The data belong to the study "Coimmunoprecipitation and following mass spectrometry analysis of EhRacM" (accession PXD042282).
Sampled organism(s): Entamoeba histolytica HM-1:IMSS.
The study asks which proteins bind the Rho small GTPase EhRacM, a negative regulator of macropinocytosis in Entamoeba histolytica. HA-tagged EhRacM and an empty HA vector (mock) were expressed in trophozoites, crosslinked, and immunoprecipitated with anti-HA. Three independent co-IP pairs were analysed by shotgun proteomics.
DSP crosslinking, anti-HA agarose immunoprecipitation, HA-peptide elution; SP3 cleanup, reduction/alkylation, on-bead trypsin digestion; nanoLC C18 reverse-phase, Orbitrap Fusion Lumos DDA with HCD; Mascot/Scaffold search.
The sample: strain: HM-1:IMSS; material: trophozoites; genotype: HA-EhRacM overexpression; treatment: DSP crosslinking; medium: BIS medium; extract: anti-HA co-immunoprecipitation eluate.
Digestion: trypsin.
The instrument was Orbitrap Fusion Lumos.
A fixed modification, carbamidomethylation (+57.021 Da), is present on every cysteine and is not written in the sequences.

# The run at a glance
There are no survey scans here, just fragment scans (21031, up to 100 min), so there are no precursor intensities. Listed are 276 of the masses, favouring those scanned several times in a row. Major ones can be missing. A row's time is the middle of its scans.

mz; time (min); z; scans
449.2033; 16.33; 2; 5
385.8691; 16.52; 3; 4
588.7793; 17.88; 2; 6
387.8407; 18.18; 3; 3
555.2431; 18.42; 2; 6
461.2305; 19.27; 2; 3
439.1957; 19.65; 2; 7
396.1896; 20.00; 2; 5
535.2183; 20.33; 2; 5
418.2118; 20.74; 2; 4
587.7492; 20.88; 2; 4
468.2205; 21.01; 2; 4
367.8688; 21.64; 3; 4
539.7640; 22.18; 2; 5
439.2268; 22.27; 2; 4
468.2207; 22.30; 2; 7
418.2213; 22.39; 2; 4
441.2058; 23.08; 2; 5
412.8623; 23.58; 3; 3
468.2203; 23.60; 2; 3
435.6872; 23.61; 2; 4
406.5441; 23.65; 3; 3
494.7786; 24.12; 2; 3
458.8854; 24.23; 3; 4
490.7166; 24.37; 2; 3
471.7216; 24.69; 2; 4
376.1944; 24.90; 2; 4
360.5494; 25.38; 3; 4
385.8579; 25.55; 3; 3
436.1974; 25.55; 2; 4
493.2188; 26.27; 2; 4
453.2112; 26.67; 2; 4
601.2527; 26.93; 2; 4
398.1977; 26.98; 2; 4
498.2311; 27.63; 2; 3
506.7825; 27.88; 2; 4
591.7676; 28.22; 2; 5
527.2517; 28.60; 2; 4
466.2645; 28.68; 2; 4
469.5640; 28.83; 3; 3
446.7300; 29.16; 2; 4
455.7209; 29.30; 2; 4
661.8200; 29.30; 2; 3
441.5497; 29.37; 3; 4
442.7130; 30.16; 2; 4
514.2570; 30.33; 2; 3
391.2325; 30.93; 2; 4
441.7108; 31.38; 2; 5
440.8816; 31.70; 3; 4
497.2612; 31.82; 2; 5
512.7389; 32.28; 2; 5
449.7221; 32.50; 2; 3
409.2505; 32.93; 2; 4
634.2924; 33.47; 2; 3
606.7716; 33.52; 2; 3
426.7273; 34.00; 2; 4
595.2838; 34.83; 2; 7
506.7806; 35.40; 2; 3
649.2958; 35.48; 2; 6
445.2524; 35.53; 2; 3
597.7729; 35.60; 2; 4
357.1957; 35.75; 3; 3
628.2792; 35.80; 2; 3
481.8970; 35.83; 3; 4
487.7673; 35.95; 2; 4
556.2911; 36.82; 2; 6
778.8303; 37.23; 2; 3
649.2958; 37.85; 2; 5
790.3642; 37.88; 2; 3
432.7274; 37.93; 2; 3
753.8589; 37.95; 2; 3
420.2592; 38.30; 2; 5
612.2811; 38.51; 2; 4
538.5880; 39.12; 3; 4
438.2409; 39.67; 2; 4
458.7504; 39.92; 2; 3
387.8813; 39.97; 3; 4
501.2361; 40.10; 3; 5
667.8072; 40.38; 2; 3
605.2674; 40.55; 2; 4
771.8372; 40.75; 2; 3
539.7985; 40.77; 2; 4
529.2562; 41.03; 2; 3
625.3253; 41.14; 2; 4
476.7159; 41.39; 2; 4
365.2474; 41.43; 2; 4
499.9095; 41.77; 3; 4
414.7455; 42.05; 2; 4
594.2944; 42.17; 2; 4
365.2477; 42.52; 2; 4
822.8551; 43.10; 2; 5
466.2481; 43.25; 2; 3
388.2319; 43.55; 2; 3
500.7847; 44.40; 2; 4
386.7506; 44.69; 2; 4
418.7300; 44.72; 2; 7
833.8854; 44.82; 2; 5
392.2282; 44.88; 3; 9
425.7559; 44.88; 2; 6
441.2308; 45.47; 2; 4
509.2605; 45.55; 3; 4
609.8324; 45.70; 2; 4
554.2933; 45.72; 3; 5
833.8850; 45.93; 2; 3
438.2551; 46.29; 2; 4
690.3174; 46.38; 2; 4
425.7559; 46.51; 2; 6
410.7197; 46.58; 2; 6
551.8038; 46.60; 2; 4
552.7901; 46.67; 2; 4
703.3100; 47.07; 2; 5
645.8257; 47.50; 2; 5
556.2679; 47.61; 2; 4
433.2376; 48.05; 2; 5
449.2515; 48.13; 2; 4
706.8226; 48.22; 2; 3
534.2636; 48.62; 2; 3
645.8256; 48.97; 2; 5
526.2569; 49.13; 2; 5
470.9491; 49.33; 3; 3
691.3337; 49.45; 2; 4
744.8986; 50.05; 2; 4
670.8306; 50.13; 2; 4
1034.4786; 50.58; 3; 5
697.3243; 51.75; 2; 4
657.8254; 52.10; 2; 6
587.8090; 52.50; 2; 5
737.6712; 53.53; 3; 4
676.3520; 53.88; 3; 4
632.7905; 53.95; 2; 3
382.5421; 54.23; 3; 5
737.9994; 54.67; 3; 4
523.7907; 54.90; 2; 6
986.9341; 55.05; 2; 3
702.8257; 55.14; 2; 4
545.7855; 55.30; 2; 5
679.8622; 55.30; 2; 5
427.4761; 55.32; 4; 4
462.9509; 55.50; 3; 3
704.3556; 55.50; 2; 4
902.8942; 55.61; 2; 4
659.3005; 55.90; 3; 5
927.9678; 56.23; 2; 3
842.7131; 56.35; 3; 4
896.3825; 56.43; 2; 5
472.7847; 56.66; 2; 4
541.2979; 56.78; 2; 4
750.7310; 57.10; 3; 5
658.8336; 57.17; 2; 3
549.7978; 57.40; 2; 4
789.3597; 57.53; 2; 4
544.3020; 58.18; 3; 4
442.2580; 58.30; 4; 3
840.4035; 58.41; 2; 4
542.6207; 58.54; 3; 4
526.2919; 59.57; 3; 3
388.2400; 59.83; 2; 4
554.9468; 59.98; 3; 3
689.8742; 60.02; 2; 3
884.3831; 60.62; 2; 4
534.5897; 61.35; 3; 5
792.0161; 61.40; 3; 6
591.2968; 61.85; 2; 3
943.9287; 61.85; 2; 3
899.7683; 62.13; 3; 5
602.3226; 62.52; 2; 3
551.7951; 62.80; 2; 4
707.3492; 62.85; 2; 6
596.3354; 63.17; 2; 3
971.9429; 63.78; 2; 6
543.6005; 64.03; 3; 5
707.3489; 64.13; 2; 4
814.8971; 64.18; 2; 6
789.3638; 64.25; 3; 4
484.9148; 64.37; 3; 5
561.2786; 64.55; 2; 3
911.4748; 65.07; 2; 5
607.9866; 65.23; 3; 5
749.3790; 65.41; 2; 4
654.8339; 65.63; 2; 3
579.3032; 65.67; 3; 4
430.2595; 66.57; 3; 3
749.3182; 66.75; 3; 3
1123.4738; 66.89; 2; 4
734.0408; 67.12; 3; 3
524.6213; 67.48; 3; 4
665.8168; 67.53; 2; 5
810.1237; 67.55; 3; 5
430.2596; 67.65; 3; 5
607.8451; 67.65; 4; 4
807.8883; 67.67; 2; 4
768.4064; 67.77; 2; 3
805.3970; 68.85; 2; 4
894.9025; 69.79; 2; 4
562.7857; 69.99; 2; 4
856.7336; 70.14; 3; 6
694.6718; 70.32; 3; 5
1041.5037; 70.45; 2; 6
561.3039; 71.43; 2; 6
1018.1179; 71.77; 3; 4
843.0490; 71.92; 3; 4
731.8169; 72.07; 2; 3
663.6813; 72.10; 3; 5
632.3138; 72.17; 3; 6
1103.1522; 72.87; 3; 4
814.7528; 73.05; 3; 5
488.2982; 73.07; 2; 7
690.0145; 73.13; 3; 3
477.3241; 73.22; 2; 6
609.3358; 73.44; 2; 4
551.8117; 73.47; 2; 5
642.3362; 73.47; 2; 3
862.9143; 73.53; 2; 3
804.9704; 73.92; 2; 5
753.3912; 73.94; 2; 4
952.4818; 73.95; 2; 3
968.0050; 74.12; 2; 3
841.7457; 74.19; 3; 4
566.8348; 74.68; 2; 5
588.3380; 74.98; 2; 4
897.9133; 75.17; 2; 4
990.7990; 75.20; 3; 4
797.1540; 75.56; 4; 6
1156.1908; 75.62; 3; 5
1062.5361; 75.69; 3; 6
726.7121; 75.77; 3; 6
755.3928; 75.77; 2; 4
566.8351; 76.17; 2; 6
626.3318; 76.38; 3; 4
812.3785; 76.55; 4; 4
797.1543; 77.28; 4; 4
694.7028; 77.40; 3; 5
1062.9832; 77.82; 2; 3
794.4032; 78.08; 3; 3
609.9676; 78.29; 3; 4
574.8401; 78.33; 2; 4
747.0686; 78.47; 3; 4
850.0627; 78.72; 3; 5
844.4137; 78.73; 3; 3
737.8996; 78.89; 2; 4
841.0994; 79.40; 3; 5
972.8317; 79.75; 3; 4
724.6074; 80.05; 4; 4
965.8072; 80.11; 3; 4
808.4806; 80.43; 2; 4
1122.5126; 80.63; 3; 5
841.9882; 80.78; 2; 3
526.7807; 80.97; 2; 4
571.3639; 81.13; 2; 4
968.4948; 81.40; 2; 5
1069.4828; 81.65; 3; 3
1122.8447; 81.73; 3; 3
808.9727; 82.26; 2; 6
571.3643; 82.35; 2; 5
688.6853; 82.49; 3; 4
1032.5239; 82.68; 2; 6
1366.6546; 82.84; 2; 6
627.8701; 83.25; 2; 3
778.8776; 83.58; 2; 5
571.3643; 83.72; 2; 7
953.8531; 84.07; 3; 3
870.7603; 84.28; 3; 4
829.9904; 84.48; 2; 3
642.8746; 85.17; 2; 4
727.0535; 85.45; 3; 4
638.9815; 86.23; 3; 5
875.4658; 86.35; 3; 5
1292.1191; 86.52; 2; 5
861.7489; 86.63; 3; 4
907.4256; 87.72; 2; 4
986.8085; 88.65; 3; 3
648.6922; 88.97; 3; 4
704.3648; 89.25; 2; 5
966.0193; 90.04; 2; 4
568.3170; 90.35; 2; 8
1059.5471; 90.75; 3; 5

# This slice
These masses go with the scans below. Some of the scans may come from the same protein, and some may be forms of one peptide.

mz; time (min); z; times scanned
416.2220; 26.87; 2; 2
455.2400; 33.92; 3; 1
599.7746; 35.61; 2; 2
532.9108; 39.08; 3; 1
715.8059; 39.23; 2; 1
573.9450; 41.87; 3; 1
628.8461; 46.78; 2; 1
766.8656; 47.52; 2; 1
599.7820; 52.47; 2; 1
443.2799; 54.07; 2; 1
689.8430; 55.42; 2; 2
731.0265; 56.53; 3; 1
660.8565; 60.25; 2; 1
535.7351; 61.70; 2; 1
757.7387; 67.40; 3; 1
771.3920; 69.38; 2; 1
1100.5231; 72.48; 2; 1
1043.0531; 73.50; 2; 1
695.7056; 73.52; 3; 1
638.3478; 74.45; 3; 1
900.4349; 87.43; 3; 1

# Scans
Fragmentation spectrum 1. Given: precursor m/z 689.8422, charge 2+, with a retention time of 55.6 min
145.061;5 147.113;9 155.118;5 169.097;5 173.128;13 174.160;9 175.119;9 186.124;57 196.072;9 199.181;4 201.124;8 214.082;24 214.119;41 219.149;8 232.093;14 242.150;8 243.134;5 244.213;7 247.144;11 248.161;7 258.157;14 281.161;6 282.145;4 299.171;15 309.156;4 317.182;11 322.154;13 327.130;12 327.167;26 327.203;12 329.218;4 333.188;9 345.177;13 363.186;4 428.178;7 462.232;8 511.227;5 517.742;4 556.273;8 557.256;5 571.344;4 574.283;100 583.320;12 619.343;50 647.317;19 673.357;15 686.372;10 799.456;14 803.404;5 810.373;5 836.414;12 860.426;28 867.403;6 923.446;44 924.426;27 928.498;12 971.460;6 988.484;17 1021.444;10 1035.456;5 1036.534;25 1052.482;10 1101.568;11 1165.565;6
Rank 1: NVLQGGYPLDM(ox)R
Probability: 99%
Assignments:
| m/z | ion |
|---|---|
| 175.119 | y1 |
| 186.124 | a2 |
| 214.119 | b2 |
| 258.157 | y2-CH4SO |
| 299.171 | LQG internal |
| 322.154 | y2 |
| 327.203 | b3 |
| 517.742 | y9-H2O++ |
| 574.283 | y10-H2O++ |
| 583.320 | y5-CH4SO |
| 647.317 | y5 |
| 803.404 | y7-CH4SO |
| 860.426 | y8-CH4SO |
| 867.403 | y7 |
| 924.426 | y8 |
| 988.484 | y9-CH4SO |
| 1035.456 | y9-NH3 |
| 1052.482 | y9 |
| 1101.568 | y10-CH4SO |
| 1165.565 | y10 |

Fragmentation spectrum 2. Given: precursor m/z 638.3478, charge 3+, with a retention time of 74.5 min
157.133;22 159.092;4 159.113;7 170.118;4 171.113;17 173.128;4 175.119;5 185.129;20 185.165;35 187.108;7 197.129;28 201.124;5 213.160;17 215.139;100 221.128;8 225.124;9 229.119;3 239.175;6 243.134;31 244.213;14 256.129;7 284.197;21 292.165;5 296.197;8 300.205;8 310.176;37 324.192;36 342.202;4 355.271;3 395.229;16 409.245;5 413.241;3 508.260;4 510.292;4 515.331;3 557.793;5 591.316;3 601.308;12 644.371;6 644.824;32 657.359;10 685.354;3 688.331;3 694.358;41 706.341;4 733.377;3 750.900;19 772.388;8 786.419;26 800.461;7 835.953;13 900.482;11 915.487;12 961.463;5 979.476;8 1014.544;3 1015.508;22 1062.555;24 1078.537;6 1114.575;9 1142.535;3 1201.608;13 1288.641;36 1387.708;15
Rank 1: EIVAIVSSVDKDFTVYK
Probability: 99%
Assignments:
| m/z | ion |
|---|---|
| 157.133 | AI-CO internal |
| 159.113 | VS-CO internal |
| 171.113 | VA internal |
| 173.128 | TV-CO internal |
| 185.129 | AI internal |
| 185.165 | IV-CO internal |
| 187.108 | VS internal |
| 201.124 | TV internal |
| 213.160 | IV internal |
| 215.139 | a2 |
| 225.124 | b2-H2O |
| 243.134 | b2 |
| 284.197 | IVA internal |
| 292.165 | y2-H2O |
| 310.176 | y2 |
| 324.192 | b3-H2O |
| 342.202 | b3 |
| 395.229 | b4-H2O |
| 409.245 | y3 |
| 413.241 | b4 |
| 508.260 | y8++ |
| 510.292 | y4 |
| 557.793 | y9++ |
| 601.308 | y10++ |
| 644.824 | y11++ |
| 657.359 | y5 |
| 685.354 | y12-H2O++ |
| 694.358 | y12++ |
| 750.900 | y13++ |
| 772.388 | y6 |
| 786.419 | y14++ |
| 835.953 | y15++ |
| 900.482 | y7 |
| 1015.508 | y8 |
| 1114.575 | y9 |
| 1201.608 | y10 |
| 1288.641 | y11 |
| 1387.708 | y12 |

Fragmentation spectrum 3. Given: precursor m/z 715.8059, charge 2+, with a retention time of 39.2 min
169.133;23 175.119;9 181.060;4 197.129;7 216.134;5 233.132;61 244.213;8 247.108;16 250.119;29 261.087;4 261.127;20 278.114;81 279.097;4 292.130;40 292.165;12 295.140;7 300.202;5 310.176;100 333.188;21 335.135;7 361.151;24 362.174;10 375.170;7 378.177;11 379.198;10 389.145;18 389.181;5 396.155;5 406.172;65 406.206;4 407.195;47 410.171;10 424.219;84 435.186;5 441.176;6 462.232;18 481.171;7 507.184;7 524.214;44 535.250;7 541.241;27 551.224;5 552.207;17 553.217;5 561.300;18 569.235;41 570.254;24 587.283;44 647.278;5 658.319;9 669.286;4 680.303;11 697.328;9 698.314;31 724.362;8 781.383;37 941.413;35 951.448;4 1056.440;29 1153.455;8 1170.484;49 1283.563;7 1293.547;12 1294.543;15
Rank 1: M(ox)LNDCGYVEGTR
Probability: 99%
Assignments:
| m/z | ion |
|---|---|
| 175.119 | y1 |
| 197.129 | b2-CH4SO |
| 233.132 | a2 |
| 261.127 | b2 |
| 333.188 | y3 |
| 375.170 | b3 |
| 462.232 | y4 |
| 561.300 | y5 |
| 724.362 | y6 |
| 781.383 | y7 |
| 941.413 | y8 |
| 1056.440 | y9 |
| 1153.455 | y10-NH3 |
| 1170.484 | y10 |
| 1283.563 | y11 |

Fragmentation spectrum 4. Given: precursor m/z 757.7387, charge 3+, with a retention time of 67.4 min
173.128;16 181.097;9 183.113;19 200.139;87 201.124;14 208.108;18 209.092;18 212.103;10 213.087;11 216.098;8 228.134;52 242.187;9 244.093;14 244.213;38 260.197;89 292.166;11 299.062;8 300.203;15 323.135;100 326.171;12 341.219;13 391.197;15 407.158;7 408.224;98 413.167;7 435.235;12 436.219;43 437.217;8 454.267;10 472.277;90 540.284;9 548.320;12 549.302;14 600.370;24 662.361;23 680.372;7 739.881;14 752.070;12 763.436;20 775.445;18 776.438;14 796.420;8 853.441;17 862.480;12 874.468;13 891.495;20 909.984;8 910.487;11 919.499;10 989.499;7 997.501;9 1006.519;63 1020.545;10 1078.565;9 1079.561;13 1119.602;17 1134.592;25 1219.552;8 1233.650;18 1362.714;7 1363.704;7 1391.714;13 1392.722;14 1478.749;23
Rank 1: QPNIINLSGTNIDQYKPDLK
Probability: 99%
Assignments:
| m/z | ion |
|---|---|
| 173.128 | LS-CO internal |
| 183.113 | LS-H2O internal |
| 200.139 | NI-CO internal |
| 201.124 | LS internal |
| 208.108 | b2-H2O |
| 209.092 | b2-NH3 |
| 212.103 | PN internal |
| 213.087 | PD internal |
| 216.098 | TN internal |
| 228.134 | NI internal |
| 242.187 | y2-H2O |
| 244.093 | DQ internal |
| 260.197 | y2 |
| 292.166 | YK internal |
| 323.135 | b3-NH3 |
| 326.171 | PDL internal |
| 341.219 | NII internal |
| 407.158 | DQY internal |
| 435.235 | b4-H2O |
| 436.219 | b4-NH3 |
| 454.267 | y4-H2O |
| 472.277 | y4 |
| 548.320 | b5-H2O |
| 549.302 | b5-NH3 |
| 600.370 | y5 |
| 662.361 | b6-H2O |
| 680.372 | b6 |
| 739.881 | y13++ |
| 763.436 | y6 |
| 775.445 | b7-H2O |
| 776.438 | b7-NH3 |
| 796.420 | y14++ |
| 853.441 | y15++ |
| 862.480 | b8-H2O |
| 874.468 | y7-NH3 |
| 891.495 | y7 |
| 909.984 | y16++ |
| 910.487 | y16++ 13C |
| 919.499 | b9-H2O |
| 989.499 | y8-NH3 |
| 997.501 | b18-H2O++ |
| 1006.519 | y8 |
| 1020.545 | b10-H2O |
| 1119.602 | y9 |
| 1134.592 | b11-H2O |
| 1233.650 | y10 |
| 1362.714 | b13-H2O |
| 1391.714 | y12 |
| 1392.722 | y12 13C |
| 1478.749 | y13 |

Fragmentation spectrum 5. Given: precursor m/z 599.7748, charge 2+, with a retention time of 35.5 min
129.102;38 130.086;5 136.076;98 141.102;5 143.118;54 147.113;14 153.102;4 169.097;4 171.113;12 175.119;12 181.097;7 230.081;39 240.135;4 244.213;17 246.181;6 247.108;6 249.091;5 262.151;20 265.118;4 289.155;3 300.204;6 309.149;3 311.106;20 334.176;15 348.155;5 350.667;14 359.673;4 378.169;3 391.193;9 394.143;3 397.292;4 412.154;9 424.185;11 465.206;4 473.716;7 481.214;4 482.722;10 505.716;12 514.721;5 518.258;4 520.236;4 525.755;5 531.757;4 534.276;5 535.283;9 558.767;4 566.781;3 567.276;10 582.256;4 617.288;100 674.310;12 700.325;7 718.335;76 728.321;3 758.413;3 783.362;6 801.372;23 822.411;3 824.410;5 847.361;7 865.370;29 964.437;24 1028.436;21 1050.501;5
Rank 1: GIYM(ox)TPEESR
Probability: 99%
Assignments:
| m/z | ion |
|---|---|
| 136.076 | imm. Y |
| 143.118 | a2 |
| 153.102 | b2-H2O |
| 171.113 | b2 |
| 175.119 | y1 |
| 249.091 | M(ox)T internal |
| 262.151 | y2 |
| 309.149 | y5++ |
| 311.106 | YM(ox) internal |
| 334.176 | b3 |
| 350.667 | y6-H2O++ |
| 359.673 | y6++ |
| 391.193 | y3 |
| 394.143 | YM(ox)T-H2O internal |
| 412.154 | YM(ox)T internal |
| 424.185 | y7-H2O++ |
| 481.214 | b4 |
| 482.722 | y8-CH4SO++ |
| 505.716 | y8-H2O++ |
| 514.721 | y8++ |
| 518.258 | b5-CH4SO |
| 520.236 | y4 |
| 582.256 | b5 |
| 617.288 | y5 |
| 700.325 | y6-H2O |
| 718.335 | y6 |
| 801.372 | y7-CH4SO |
| 847.361 | y7-H2O |
| 865.370 | y7 |
| 964.437 | y8-CH4SO |
| 1028.436 | y8 |

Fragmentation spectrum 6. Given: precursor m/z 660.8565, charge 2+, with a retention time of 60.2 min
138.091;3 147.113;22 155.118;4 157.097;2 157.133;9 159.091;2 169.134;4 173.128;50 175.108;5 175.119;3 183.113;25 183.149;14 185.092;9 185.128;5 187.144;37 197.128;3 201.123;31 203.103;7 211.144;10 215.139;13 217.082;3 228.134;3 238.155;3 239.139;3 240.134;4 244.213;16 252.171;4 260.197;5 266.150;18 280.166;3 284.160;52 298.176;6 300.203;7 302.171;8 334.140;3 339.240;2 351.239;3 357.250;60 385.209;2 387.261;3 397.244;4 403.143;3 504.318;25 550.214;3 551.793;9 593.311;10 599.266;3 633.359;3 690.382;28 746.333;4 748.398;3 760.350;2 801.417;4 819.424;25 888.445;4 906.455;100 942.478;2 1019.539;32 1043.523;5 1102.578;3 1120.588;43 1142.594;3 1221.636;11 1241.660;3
Rank 1: VTTLSEGEFPIK
Probability: 99%
Assignments:
| m/z | ion |
|---|---|
| 147.113 | y1 |
| 173.128 | a2 |
| 175.108 | TT-CO internal |
| 183.113 | b2-H2O |
| 183.149 | PI-CO internal |
| 185.092 | TT-H2O internal |
| 187.144 | TL-CO internal |
| 197.128 | TL-H2O internal |
| 201.123 | b2 |
| 203.103 | TT internal |
| 211.144 | PI internal |
| 215.139 | TL internal |
| 217.082 | SE internal |
| 260.197 | y2 |
| 284.160 | b3-H2O |
| 302.171 | b3 |
| 334.140 | GEF internal |
| 339.240 | y3-H2O |
| 357.250 | y3 |
| 397.244 | b4-H2O |
| 403.143 | SEGE internal |
| 504.318 | y4 |
| 551.793 | y10-H2O++ |
| 633.359 | y5 |
| 690.382 | y6 |
| 801.417 | y7-H2O |
| 819.424 | y7 |
| 888.445 | y8-H2O |
| 906.455 | y8 |
| 1019.539 | y9 |
| 1102.578 | y10-H2O |
| 1120.588 | y10 |
| 1221.636 | y11 |

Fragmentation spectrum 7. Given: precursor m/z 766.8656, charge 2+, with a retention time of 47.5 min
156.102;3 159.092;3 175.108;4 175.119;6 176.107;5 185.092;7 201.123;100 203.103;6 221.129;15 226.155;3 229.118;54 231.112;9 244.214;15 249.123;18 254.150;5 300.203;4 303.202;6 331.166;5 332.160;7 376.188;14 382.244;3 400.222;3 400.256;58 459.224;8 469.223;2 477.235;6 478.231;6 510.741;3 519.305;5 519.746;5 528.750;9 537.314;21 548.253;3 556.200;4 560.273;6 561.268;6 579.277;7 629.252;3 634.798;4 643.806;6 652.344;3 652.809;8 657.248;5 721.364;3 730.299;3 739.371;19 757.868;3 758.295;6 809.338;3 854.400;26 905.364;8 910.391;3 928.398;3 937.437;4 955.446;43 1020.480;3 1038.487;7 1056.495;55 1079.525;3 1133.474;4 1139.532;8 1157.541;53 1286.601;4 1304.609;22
Rank 1: DIFTTTDSDHPGVK
Probability: 99%
Assignments:
| m/z | ion |
|---|---|
| 175.108 | TT-CO internal |
| 185.092 | TT-H2O internal |
| 201.123 | a2 |
| 203.103 | TT internal |
| 221.129 | FT-CO internal |
| 229.118 | b2 |
| 231.112 | FT-H2O internal |
| 249.123 | FT internal |
| 254.150 | PGV internal |
| 303.202 | y3 |
| 376.188 | b3 |
| 382.244 | y4-H2O |
| 400.256 | y4 |
| 459.224 | b4-H2O |
| 469.223 | y9-H2O++ |
| 477.235 | b4 |
| 478.231 | y9++ |
| 519.746 | y10-H2O++ |
| 528.750 | y10++ |
| 537.314 | y5 |
| 560.273 | b5-H2O |
| 579.277 | y11++ |
| 643.806 | y12-H2O++ |
| 652.344 | y6 |
| 652.809 | y12++ |
| 721.364 | y7-H2O |
| 739.371 | y7 |
| 854.400 | y8 |
| 937.437 | y9-H2O |
| 955.446 | y9 |
| 1038.487 | y10-H2O |
| 1056.495 | y10 |
| 1133.474 | b10 |
| 1139.532 | y11-H2O |
| 1157.541 | y11 |
| 1286.601 | y12-H2O |
| 1304.609 | y12 |

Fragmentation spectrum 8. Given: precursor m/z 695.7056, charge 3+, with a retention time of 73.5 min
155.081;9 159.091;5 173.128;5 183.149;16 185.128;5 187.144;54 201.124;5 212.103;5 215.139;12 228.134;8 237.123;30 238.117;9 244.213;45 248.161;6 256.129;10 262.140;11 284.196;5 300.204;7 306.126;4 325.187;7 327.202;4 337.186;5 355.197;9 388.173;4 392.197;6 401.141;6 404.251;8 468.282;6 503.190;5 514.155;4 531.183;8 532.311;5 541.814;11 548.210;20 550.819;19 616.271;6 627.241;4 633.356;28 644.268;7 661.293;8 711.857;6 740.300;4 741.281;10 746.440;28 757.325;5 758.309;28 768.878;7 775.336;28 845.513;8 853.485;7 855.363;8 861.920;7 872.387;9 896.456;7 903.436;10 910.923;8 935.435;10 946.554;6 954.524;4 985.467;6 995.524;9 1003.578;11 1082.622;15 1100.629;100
Rank 1: DGNNFINPLPGTVITQGVTK
Probability: 99%
Assignments:
| m/z | ion |
|---|---|
| 155.081 | PG internal |
| 173.128 | TV-CO internal |
| 187.144 | IT-CO internal |
| 201.124 | TV internal |
| 212.103 | NP internal |
| 215.139 | IT internal |
| 228.134 | IN internal |
| 238.117 | PGT-H2O internal |
| 248.161 | y2 |
| 256.129 | PGT internal |
| 325.187 | INP internal |
| 355.197 | PGTV internal |
| 401.141 | b4 |
| 404.251 | y4 |
| 468.282 | PGTVI internal |
| 531.183 | b5-NH3 |
| 532.311 | y5 |
| 541.814 | y11-H2O++ |
| 548.210 | b5 |
| 550.819 | y11++ |
| 633.356 | y6 |
| 644.268 | b6-NH3 |
| 661.293 | b6 |
| 746.440 | y7 |
| 757.325 | b7-H2O |
| 758.309 | b7-NH3 |
| 775.336 | b7 |
| 845.513 | y8 |
| 855.363 | b8-NH3 |
| 872.387 | b8 |
| 946.554 | y9 |
| 985.467 | b9 |
| 1003.578 | y10 |
| 1082.622 | y11-H2O |
| 1100.629 | y11 |

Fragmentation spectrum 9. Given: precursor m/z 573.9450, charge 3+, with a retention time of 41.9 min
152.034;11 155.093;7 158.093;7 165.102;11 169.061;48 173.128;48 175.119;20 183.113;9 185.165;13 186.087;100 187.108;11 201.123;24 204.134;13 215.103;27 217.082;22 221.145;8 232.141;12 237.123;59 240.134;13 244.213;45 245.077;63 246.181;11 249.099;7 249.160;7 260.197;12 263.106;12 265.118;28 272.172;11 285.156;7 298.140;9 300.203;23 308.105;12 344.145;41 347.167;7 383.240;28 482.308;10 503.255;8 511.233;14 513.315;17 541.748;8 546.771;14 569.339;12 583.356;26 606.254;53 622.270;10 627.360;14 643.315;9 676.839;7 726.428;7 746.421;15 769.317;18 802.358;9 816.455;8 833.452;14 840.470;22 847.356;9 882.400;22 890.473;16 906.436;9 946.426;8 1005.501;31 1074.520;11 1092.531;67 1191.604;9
Rank 1: ANTANGEKGSESQGKNK
Probability: 30%
Other contenders: none of these - 70%
Assignments:
| m/z | ion |
|---|---|
| 158.093 | a2 |
| 169.061 | b2-NH3 |
| 186.087 | b2 |
| 511.233 | b6-H2O |
| 1191.604 | y11 |

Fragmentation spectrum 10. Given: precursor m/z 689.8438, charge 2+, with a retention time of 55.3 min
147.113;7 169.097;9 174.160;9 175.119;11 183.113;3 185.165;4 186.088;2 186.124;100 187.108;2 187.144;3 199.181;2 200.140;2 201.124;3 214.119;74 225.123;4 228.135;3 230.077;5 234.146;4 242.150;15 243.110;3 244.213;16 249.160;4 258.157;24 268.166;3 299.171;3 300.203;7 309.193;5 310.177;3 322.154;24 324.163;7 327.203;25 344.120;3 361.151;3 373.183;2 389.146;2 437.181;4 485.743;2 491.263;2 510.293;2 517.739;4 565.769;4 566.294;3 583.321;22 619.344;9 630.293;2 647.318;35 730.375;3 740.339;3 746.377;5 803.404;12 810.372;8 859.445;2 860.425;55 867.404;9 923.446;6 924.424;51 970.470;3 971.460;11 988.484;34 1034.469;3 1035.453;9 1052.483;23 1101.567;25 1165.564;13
Same precursor as scan 1 and at about the same time. The peaks in common include that scan's b3, y1, y2, y5, y7, y8, y9 and y10.
Rank 1: NVLQGGYPLDM(ox)R
Probability: 99%
Assignments:
| m/z | ion |
|---|---|
| 175.119 | y1 |
| 186.088 | QG internal |
| 186.124 | a2 |
| 214.119 | b2 |
| 242.150 | LQ internal |
| 243.110 | QGG internal |
| 258.157 | y2-CH4SO |
| 299.171 | LQG internal |
| 309.193 | b3-H2O |
| 310.177 | b3-NH3 |
| 322.154 | y2 |
| 327.203 | b3 |
| 373.183 | y3-CH4SO |
| 437.181 | y3 |
| 517.739 | y9-H2O++ |
| 583.321 | y5-CH4SO |
| 630.293 | y5-NH3 |
| 647.318 | y5 |
| 803.404 | y7-CH4SO |
| 860.425 | y8-CH4SO |
| 867.404 | y7 |
| 924.424 | y8 |
| 988.484 | y9-CH4SO |
| 1034.469 | y9-H2O |
| 1035.453 | y9-NH3 |
| 1052.483 | y9 |
| 1101.567 | y10-CH4SO |
| 1165.564 | y10 |

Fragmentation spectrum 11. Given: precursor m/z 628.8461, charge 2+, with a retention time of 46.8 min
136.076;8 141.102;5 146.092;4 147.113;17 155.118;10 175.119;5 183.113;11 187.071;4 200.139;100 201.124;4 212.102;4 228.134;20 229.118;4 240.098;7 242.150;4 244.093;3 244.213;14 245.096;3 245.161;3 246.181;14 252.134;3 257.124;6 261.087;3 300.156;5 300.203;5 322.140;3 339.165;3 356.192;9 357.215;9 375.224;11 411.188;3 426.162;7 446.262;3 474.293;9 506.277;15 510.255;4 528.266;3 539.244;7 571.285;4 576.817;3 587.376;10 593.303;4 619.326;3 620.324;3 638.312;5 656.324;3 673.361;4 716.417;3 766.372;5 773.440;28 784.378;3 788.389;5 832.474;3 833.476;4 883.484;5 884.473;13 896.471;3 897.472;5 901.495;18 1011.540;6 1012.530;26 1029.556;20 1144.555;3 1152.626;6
Rank 1: NIQQGELVEVK
Probability: 99%
Assignments:
| m/z | ion |
|---|---|
| 147.113 | y1 |
| 187.071 | GE internal |
| 200.139 | a2 |
| 201.124 | VE-CO internal |
| 228.134 | b2 |
| 229.118 | VE internal |
| 242.150 | IQ internal |
| 246.181 | y2 |
| 257.124 | QQ internal |
| 300.156 | GEL internal |
| 339.165 | b3-NH3 |
| 356.192 | b3 |
| 357.215 | y3-H2O |
| 375.224 | y3 |
| 474.293 | y4 |
| 506.277 | y9-H2O++ |
| 587.376 | y5 |
| 716.417 | y6 |
| 766.372 | b7-NH3 |
| 773.440 | y7 |
| 883.484 | y8-H2O |
| 884.473 | y8-NH3 |
| 901.495 | y8 |
| 1011.540 | y9-H2O |
| 1012.530 | y9-NH3 |
| 1029.556 | y9 |

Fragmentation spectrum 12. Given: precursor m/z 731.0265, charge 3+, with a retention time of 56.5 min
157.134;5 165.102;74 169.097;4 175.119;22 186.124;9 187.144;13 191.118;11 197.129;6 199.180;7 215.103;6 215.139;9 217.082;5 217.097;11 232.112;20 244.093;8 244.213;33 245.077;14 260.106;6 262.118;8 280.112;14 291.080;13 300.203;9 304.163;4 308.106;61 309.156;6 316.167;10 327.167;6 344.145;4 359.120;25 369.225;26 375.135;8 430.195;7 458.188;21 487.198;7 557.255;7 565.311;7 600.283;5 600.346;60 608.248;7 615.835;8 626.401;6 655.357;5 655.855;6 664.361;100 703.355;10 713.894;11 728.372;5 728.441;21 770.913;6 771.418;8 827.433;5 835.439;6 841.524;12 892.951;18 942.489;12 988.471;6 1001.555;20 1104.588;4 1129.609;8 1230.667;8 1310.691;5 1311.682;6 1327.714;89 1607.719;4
Rank 1: FCVDENVPTQCIKPNTLR
Probability: 99%
Assignments:
| m/z | ion |
|---|---|
| 175.119 | y1 |
| 186.124 | y3-H2O++ |
| 187.144 | TL-CO internal |
| 197.129 | VP internal |
| 215.103 | VD internal |
| 215.139 | TL internal |
| 217.082 | DE-CO internal |
| 232.112 | CV-CO internal |
| 244.093 | EN internal |
| 245.077 | DE internal |
| 260.106 | CV internal |
| 280.112 | a2 |
| 308.106 | b2 |
| 309.156 | PTQ-H2O internal |
| 327.167 | PTQ internal |
| 344.145 | VDE internal |
| 359.120 | DEN internal |
| 375.135 | CVD internal |
| 458.188 | VDEN internal |
| 487.198 | PTQC internal |
| 565.311 | y9++ |
| 600.283 | PTQCI internal |
| 600.346 | y5 |
| 615.835 | y10++ |
| 655.357 | y11-H2O++ |
| 655.855 | y11-H2O++ 13C |
| 664.361 | y11++ |
| 713.894 | y12++ |
| 728.372 | PTQCIK internal |
| 728.441 | y6 |
| 770.913 | y13++ |
| 771.418 | y13++ 13C |
| 835.439 | y14++ |
| 841.524 | y7 |
| 892.951 | y15++ |
| 942.489 | y16++ |
| 1001.555 | y8 |
| 1129.609 | y9 |
| 1230.667 | y10 |
| 1310.691 | y11-NH3 |
| 1327.714 | y11 |

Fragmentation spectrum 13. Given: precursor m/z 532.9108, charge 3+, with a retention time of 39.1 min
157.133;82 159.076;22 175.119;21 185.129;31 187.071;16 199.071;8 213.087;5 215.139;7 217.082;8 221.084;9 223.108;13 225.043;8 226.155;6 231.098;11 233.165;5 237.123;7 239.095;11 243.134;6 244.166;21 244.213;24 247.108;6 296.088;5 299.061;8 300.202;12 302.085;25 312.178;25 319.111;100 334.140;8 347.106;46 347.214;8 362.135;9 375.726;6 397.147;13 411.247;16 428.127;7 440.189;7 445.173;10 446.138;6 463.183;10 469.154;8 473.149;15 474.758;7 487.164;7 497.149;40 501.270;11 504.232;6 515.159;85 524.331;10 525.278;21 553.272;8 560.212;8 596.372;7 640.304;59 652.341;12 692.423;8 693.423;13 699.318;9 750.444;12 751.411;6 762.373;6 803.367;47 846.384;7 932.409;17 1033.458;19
Rank 1: ALESYTEYN(deam)GSHPK
Probability: 99%
Assignments:
| m/z | ion |
|---|---|
| 157.133 | a2 |
| 185.129 | b2 |
| 226.155 | y2-H2O |
| 244.166 | y2 |
| 397.147 | N(deam)GSH internal |
| 525.278 | y5 |
| 640.304 | y6 |
| 803.367 | y7 |
| 932.409 | y8 |
| 1033.458 | y9 |

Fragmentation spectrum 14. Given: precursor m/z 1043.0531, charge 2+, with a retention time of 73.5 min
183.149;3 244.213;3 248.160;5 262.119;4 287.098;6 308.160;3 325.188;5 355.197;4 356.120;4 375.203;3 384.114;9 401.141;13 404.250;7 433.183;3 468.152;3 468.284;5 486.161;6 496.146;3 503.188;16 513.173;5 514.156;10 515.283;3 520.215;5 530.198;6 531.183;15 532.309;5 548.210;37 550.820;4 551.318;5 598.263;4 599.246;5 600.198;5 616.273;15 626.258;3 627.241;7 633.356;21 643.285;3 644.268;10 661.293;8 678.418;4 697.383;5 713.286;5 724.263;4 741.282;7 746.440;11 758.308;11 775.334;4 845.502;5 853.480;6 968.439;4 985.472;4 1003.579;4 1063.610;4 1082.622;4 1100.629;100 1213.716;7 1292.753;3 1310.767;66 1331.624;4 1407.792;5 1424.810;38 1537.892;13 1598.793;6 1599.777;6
Same neutral mass as scan 8, in a different charge state and at about the same time. Recurring here: scan 8's y4, y5, y6, y7, y8, y10, y11 and y11++.
Rank 1: DGNNFINPLPGTVITQGVTK
Probability: 99%
Assignments:
| m/z | ion |
|---|---|
| 248.160 | y2 |
| 262.119 | NF internal |
| 287.098 | b3 |
| 325.188 | INP internal |
| 355.197 | PGTV internal |
| 375.203 | NFI internal |
| 384.114 | b4-NH3 |
| 401.141 | b4 |
| 404.250 | y4 |
| 433.183 | GNNF internal |
| 468.284 | PGTVI internal |
| 515.283 | y5-NH3 |
| 520.215 | a5 |
| 530.198 | b5-H2O |
| 531.183 | b5-NH3 |
| 532.309 | y5 |
| 548.210 | b5 |
| 550.820 | y11++ |
| 633.356 | y6 |
| 643.285 | b6-H2O |
| 644.268 | b6-NH3 |
| 661.293 | b6 |
| 746.440 | y7 |
| 758.308 | b7-NH3 |
| 775.334 | b7 |
| 845.502 | y8 |
| 968.439 | b9-NH3 |
| 985.472 | b9 |
| 1003.579 | y10 |
| 1082.622 | y11-H2O |
| 1100.629 | y11 |
| 1213.716 | y12 |
| 1292.753 | y13-H2O |
| 1310.767 | y13 |
| 1407.792 | y14-NH3 |
| 1424.810 | y14 |
| 1537.892 | y15 |

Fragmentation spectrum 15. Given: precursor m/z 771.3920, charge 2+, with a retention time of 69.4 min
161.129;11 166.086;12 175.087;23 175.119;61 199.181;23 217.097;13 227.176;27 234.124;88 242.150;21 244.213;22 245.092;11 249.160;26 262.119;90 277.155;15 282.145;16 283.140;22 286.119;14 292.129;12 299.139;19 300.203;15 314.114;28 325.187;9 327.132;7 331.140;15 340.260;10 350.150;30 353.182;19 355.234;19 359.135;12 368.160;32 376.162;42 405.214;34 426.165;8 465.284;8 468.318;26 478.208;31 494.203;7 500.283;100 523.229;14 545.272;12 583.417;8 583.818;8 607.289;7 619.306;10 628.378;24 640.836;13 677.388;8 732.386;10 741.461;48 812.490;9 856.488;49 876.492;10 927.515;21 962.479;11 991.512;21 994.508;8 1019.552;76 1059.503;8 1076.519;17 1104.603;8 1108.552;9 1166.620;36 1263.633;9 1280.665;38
Rank 1: NFNFYDLKPLDR
Probability: 99%
Assignments:
| m/z | ion |
|---|---|
| 175.119 | y1 |
| 234.124 | a2 |
| 245.092 | b2-NH3 |
| 262.119 | b2 |
| 359.135 | b3-NH3 |
| 376.162 | b3 |
| 426.165 | FYD internal |
| 500.283 | y4 |
| 523.229 | b4 |
| 583.818 | y9++ |
| 628.378 | y5 |
| 640.836 | y10++ |
| 741.461 | y6 |
| 856.488 | y7 |
| 1019.552 | y8 |
| 1166.620 | y9 |
| 1263.633 | y10-NH3 |
| 1280.665 | y10 |

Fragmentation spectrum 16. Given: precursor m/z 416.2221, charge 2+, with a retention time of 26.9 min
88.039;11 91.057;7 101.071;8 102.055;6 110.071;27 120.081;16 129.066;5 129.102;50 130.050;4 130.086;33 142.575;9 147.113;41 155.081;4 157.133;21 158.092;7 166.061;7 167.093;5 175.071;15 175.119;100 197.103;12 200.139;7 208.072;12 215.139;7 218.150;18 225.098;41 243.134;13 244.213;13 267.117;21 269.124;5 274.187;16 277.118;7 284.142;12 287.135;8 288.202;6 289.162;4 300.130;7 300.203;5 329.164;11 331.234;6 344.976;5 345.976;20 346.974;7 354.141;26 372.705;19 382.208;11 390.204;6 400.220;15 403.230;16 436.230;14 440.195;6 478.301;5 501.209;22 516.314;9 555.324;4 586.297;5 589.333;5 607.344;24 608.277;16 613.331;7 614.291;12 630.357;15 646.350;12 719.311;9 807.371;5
Rank 1: SHEFLAK
Probability: 99%
Assignments:
| m/z | ion |
|---|---|
| 102.055 | imm. E |
| 110.071 | imm. H |
| 120.081 | imm. F |
| 129.102 | y1-H2O |
| 130.086 | y1-NH3 |
| 147.113 | y1 |
| 197.103 | a2 |
| 200.139 | y2-H2O |
| 218.150 | y2 |
| 225.098 | b2 |
| 331.234 | y3 |
| 354.141 | b3 |
| 372.705 | y6++ |
| 390.204 | EFL internal |
| 478.301 | y4 |
| 501.209 | b4 |
| 586.297 | a5 |
| 589.333 | y5-H2O |
| 607.344 | y5 |
| 614.291 | b5 |

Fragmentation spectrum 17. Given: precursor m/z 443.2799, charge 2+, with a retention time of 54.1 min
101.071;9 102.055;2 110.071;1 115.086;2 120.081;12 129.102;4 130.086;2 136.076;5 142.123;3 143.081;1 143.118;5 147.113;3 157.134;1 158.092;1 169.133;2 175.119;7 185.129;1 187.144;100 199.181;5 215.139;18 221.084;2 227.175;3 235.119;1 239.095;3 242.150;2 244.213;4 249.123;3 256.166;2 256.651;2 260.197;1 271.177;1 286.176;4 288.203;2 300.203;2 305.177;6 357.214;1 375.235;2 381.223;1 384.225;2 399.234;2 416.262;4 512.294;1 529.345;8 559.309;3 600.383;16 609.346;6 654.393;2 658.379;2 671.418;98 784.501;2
Rank 1: TIAALQLR
Probability: 99%
Assignments:
| m/z | ion |
|---|---|
| 101.071 | imm. Q |
| 115.086 | AA-CO internal |
| 143.081 | AA internal |
| 157.134 | IA-CO internal |
| 158.092 | y1-NH3 |
| 175.119 | y1 |
| 185.129 | IA internal |
| 187.144 | a2 |
| 215.139 | b2 |
| 242.150 | LQ internal |
| 256.166 | IAA internal |
| 271.177 | y2-NH3 |
| 286.176 | b3 |
| 288.203 | y2 |
| 357.214 | b4 |
| 384.225 | AALQ internal |
| 399.234 | y3-NH3 |
| 416.262 | y3 |
| 529.345 | y4 |
| 600.383 | y5 |
| 654.393 | y6-NH3 |
| 671.418 | y6 |
| 784.501 | y7 |

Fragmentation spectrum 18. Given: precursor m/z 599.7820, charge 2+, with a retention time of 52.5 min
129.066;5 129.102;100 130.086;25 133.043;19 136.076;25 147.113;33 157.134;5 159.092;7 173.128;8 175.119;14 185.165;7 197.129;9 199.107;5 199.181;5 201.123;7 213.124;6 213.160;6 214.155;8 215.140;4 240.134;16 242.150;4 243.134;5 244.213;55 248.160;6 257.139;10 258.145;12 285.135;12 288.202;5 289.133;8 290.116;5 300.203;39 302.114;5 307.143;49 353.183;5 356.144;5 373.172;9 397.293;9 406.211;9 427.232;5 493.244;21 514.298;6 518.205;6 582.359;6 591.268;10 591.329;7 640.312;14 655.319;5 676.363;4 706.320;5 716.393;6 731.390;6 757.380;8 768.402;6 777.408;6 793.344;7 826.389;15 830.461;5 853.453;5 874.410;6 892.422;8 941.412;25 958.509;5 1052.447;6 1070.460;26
Rank 1: KEDWFSVCK
Probability: 99%
Assignments:
| m/z | ion |
|---|---|
| 129.102 | y1-H2O |
| 130.086 | y1-NH3 |
| 133.043 | imm. C(cam) |
| 147.113 | y1 |
| 159.092 | imm. W |
| 240.134 | b2-H2O |
| 258.145 | b2 |
| 289.133 | y2-H2O |
| 290.116 | y2-NH3 |
| 307.143 | y2 |
| 356.144 | b3-NH3 |
| 373.172 | b3 |
| 406.211 | y3 |
| 493.244 | y4 |
| 591.268 | prec-NH3++ |
| 640.312 | y5 |
| 706.320 | b5 |
| 793.344 | b6 |
| 826.389 | y6 |
| 874.410 | b7-H2O |
| 892.422 | b7 |
| 941.412 | y7 |
| 1052.447 | b8 |
| 1070.460 | y8 |

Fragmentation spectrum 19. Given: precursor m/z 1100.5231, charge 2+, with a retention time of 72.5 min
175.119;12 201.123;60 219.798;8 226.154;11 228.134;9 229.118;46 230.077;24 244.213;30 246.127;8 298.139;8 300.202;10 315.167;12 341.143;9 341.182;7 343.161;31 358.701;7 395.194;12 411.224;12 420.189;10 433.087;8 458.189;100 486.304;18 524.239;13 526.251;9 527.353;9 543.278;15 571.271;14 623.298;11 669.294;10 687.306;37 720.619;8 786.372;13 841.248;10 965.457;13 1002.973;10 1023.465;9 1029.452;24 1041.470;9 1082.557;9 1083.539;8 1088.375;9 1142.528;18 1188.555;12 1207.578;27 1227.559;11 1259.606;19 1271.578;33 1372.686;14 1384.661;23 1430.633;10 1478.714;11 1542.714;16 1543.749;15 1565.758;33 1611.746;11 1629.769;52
Rank 1: DINDISGTIEIDQVYEM(ox)TK
Probability: 99%
Assignments:
| m/z | ion |
|---|---|
| 201.123 | a2 |
| 228.134 | IN internal |
| 229.118 | b2 |
| 230.077 | ND internal |
| 315.167 | a3 |
| 343.161 | b3 |
| 395.194 | y3 |
| 458.189 | b4 |
| 524.239 | y4 |
| 543.278 | a5 |
| 571.271 | b5 |
| 623.298 | y5-CH4SO |
| 669.294 | y5-H2O |
| 687.306 | y5 |
| 786.372 | y6 |
| 965.457 | y8-CH4SO |
| 1029.452 | y8 |
| 1041.470 | b10-NH3 |
| 1142.528 | y9 |
| 1207.578 | y10-CH4SO |
| 1271.578 | y10 |
| 1384.661 | y11 |
| 1542.714 | y13 |
| 1565.758 | y14-CH4SO |
| 1611.746 | y14-H2O |
| 1629.769 | y14 |

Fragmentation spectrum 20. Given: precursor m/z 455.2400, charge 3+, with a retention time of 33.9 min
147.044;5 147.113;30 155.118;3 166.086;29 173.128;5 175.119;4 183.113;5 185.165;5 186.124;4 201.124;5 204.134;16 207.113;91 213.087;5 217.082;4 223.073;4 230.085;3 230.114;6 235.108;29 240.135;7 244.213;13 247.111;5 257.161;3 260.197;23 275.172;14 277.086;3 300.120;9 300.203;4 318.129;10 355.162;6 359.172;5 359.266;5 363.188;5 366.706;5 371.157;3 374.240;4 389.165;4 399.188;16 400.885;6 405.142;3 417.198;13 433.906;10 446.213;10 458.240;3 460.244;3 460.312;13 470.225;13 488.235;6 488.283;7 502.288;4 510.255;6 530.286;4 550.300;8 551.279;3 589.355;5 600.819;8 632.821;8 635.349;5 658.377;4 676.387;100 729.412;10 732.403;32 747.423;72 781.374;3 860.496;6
Rank 1: VM(ox)EQKPFNVAGK
Probability: 99%
Assignments:
| m/z | ion |
|---|---|
| 147.113 | y1 |
| 183.113 | b2-CH4SO |
| 186.124 | y2-H2O |
| 204.134 | y2 |
| 247.111 | b2 |
| 257.161 | y3-H2O |
| 275.172 | y3 |
| 366.706 | y7++ |
| 374.240 | y4 |
| 433.906 | prec-CH4SO+++ |
| 488.283 | y5 |
| 550.300 | y10-H2O++ |
| 600.819 | y11-CH4SO++ |
| 632.821 | y11++ |
| 635.349 | y6 |
| 732.403 | y7 |
| 860.496 | y8 |
Likely co-fragmented peptide: YASETVIK/2 at m/z 455.75, with b2 235.108, y2 260.197, y3 359.266, y4 460.312, y5 589.355, y6 676.387, y7 747.423

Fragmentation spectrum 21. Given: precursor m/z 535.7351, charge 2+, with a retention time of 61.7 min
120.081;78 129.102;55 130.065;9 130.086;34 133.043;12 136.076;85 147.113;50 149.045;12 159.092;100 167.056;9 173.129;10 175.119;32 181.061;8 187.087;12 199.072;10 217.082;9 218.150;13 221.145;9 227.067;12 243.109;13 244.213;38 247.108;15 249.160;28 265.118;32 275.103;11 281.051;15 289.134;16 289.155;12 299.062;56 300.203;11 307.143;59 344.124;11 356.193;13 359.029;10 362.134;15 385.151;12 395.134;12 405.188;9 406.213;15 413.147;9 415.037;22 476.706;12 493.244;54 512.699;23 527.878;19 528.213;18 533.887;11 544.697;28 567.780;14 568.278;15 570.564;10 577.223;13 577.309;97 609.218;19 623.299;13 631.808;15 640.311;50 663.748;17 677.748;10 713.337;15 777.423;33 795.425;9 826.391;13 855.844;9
Relative to scan 18, the neutral mass is about 128.09 Da lighter. Shared peaks include that scan's y1, y2, y3, y4, y5 and y6.
Rank 1: EDWFSVCK
Probability: 99%
Assignments:
| m/z | ion |
|---|---|
| 120.081 | imm. F |
| 129.102 | y1-H2O |
| 130.086 | y1-NH3 |
| 133.043 | imm. C(cam) |
| 147.113 | y1 |
| 159.092 | imm. W |
| 217.082 | a2 |
| 227.067 | b2-H2O |
| 289.134 | y2-H2O |
| 307.143 | y2 |
| 405.188 | y6-NH3++ |
| 406.213 | y3 |
| 413.147 | b3-H2O |
| 493.244 | y4 |
| 640.311 | y5 |
| 826.391 | y6 |

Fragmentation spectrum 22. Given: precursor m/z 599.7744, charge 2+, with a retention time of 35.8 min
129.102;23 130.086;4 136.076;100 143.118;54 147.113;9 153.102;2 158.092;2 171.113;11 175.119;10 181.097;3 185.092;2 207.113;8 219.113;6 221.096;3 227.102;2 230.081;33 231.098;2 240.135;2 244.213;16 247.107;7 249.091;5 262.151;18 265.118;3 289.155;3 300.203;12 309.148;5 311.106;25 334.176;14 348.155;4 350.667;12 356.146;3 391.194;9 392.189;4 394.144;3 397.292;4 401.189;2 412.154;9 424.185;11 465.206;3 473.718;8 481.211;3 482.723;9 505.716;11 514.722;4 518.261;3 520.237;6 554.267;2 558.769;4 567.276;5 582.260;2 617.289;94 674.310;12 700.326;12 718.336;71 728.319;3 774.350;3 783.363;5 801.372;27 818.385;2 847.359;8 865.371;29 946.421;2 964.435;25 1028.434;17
The same precursor as scan 5 and at about the same time. The peaks in common include scan 5's y3, y4, y5, y5++, y6, y7, y8 and y8++.
Rank 1: GIYM(ox)TPEESR
Probability: 99%
Assignments:
| m/z | ion |
|---|---|
| 136.076 | imm. Y |
| 143.118 | a2 |
| 153.102 | b2-H2O |
| 158.092 | y1-NH3 |
| 171.113 | b2 |
| 175.119 | y1 |
| 221.096 | M(ox)T-CO internal |
| 227.102 | PE internal |
| 249.091 | M(ox)T internal |
| 262.151 | y2 |
| 309.148 | y5++ |
| 311.106 | YM(ox) internal |
| 334.176 | b3 |
| 350.667 | y6-H2O++ |
| 356.146 | PEE internal |
| 391.194 | y3 |
| 394.144 | YM(ox)T-H2O internal |
| 412.154 | YM(ox)T internal |
| 424.185 | y7-H2O++ |
| 481.211 | b4 |
| 482.723 | y8-CH4SO++ |
| 505.716 | y8-H2O++ |
| 514.722 | y8++ |
| 518.261 | b5-CH4SO |
| 520.237 | y4 |
| 554.267 | a5 |
| 582.260 | b5 |
| 617.289 | y5 |
| 700.326 | y6-H2O |
| 718.336 | y6 |
| 801.372 | y7-CH4SO |
| 847.359 | y7-H2O |
| 865.371 | y7 |
| 964.435 | y8-CH4SO |
| 1028.434 | y8 |

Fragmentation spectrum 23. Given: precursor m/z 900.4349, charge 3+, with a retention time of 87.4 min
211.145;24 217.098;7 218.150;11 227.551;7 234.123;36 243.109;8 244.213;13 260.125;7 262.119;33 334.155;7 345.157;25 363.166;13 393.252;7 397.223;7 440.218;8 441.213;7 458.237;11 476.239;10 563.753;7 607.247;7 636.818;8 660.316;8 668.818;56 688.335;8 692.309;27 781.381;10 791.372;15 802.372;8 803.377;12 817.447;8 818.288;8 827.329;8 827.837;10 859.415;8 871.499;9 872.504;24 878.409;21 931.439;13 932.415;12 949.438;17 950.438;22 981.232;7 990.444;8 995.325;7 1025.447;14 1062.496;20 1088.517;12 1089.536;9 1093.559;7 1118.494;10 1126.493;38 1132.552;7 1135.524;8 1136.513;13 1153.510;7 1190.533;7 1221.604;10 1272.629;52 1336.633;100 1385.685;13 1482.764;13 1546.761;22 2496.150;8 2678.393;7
Rank 1: NFTLADGTFWPIPITM(ox)SVSEEEAK
Probability: 90%
Assignments:
| m/z | ion |
|---|---|
| 211.145 | PI internal |
| 218.150 | y2 |
| 234.123 | a2 |
| 262.119 | b2 |
| 334.155 | FW internal |
| 345.157 | b3-H2O |
| 363.166 | b3 |
| 397.223 | WPI internal |
| 458.237 | b4-H2O |
| 476.239 | y4 |
| 563.753 | y10++ |
| 636.818 | y12-CH4SO++ |
| 668.818 | y12++ |
| 692.309 | y6 |
| 791.372 | y7 |
| 802.372 | b8-H2O |
| 878.409 | y8 |
| 949.438 | b9-H2O |
| 1025.447 | y9 |
| 1062.496 | y10-CH4SO |
| 1126.493 | y10 |
| 1135.524 | b10-H2O |
| 1136.513 | b10-NH3 |
| 1272.629 | y12-CH4SO |
| 1336.633 | y12 |
| 1482.764 | y14-CH4SO |
| 1546.761 | y14 |

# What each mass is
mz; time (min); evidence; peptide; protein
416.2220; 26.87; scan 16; SHEFLAK; AS
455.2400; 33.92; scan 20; VM(ox)EQKPFNVAGK; AS
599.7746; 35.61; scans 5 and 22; GIYM(ox)TPEESR; AS
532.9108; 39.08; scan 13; ALESYTEYN(deam)GSHPK; PIWI, putative (C4LVV2)
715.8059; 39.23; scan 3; M(ox)LNDCGYVEGTR; PIWI, putative (C4LVV2)
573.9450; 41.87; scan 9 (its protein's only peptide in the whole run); ANTANGEKGSESQGKNK (only a guess); Uncharacterized protein (C4M3Q1), if the peptide is right (rests on one peptide)
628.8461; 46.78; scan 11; NIQQGELVEVK; PIWI, putative (C4LVV2)
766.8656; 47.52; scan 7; DIFTTTDSDHPGVK; AS
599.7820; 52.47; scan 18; KEDWFSVCK; AS
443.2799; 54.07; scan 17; TIAALQLR; AS
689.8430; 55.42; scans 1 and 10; NVLQGGYPLDM(ox)R; AS
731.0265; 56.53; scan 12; FCVDENVPTQCIKPNTLR; PIWI, putative (C4LVV2)
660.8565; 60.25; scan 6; VTTLSEGEFPIK; AS
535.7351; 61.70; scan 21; EDWFSVCK; AS
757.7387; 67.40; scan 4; QPNIINLSGTNIDQYKPDLK; PIWI, putative (C4LVV2)
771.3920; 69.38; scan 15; NFNFYDLKPLDR; PIWI, putative (C4LVV2)
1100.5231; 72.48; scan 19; DINDISGTIEIDQVYEM(ox)TK; AS
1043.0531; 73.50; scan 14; DGNNFINPLPGTVITQGVTK; PIWI, putative (C4LVV2)
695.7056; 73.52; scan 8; DGNNFINPLPGTVITQGVTK; PIWI, putative (C4LVV2)
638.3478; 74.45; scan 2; EIVAIVSSVDKDFTVYK; PIWI, putative (C4LVV2)
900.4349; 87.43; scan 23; NFTLADGTFWPIPITM(ox)SVSEEEAK; AS

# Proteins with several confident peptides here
- Scans 1, 5, 6, 7, 10, 16, 17, 18, 19, 20, 21, 22 and 23: 11 peptides of Sulfate adenylyltransferase (AS, O76156). These scans cover residues 68-100, 115-133, 142-155, 157-180, 183-192, 202-209, 215-221 and 265-276 of its 423 residues.
- Scans 2, 3, 4, 8, 11, 12, 13, 14 and 15: 8 peptides of PIWI, putative (EHI_125650, C4LVV2). These scans cover residues 403-414, 447-466, 487-504, 554-570, 594-607, 623-633, 662-681 and 752-763 of its 937 residues.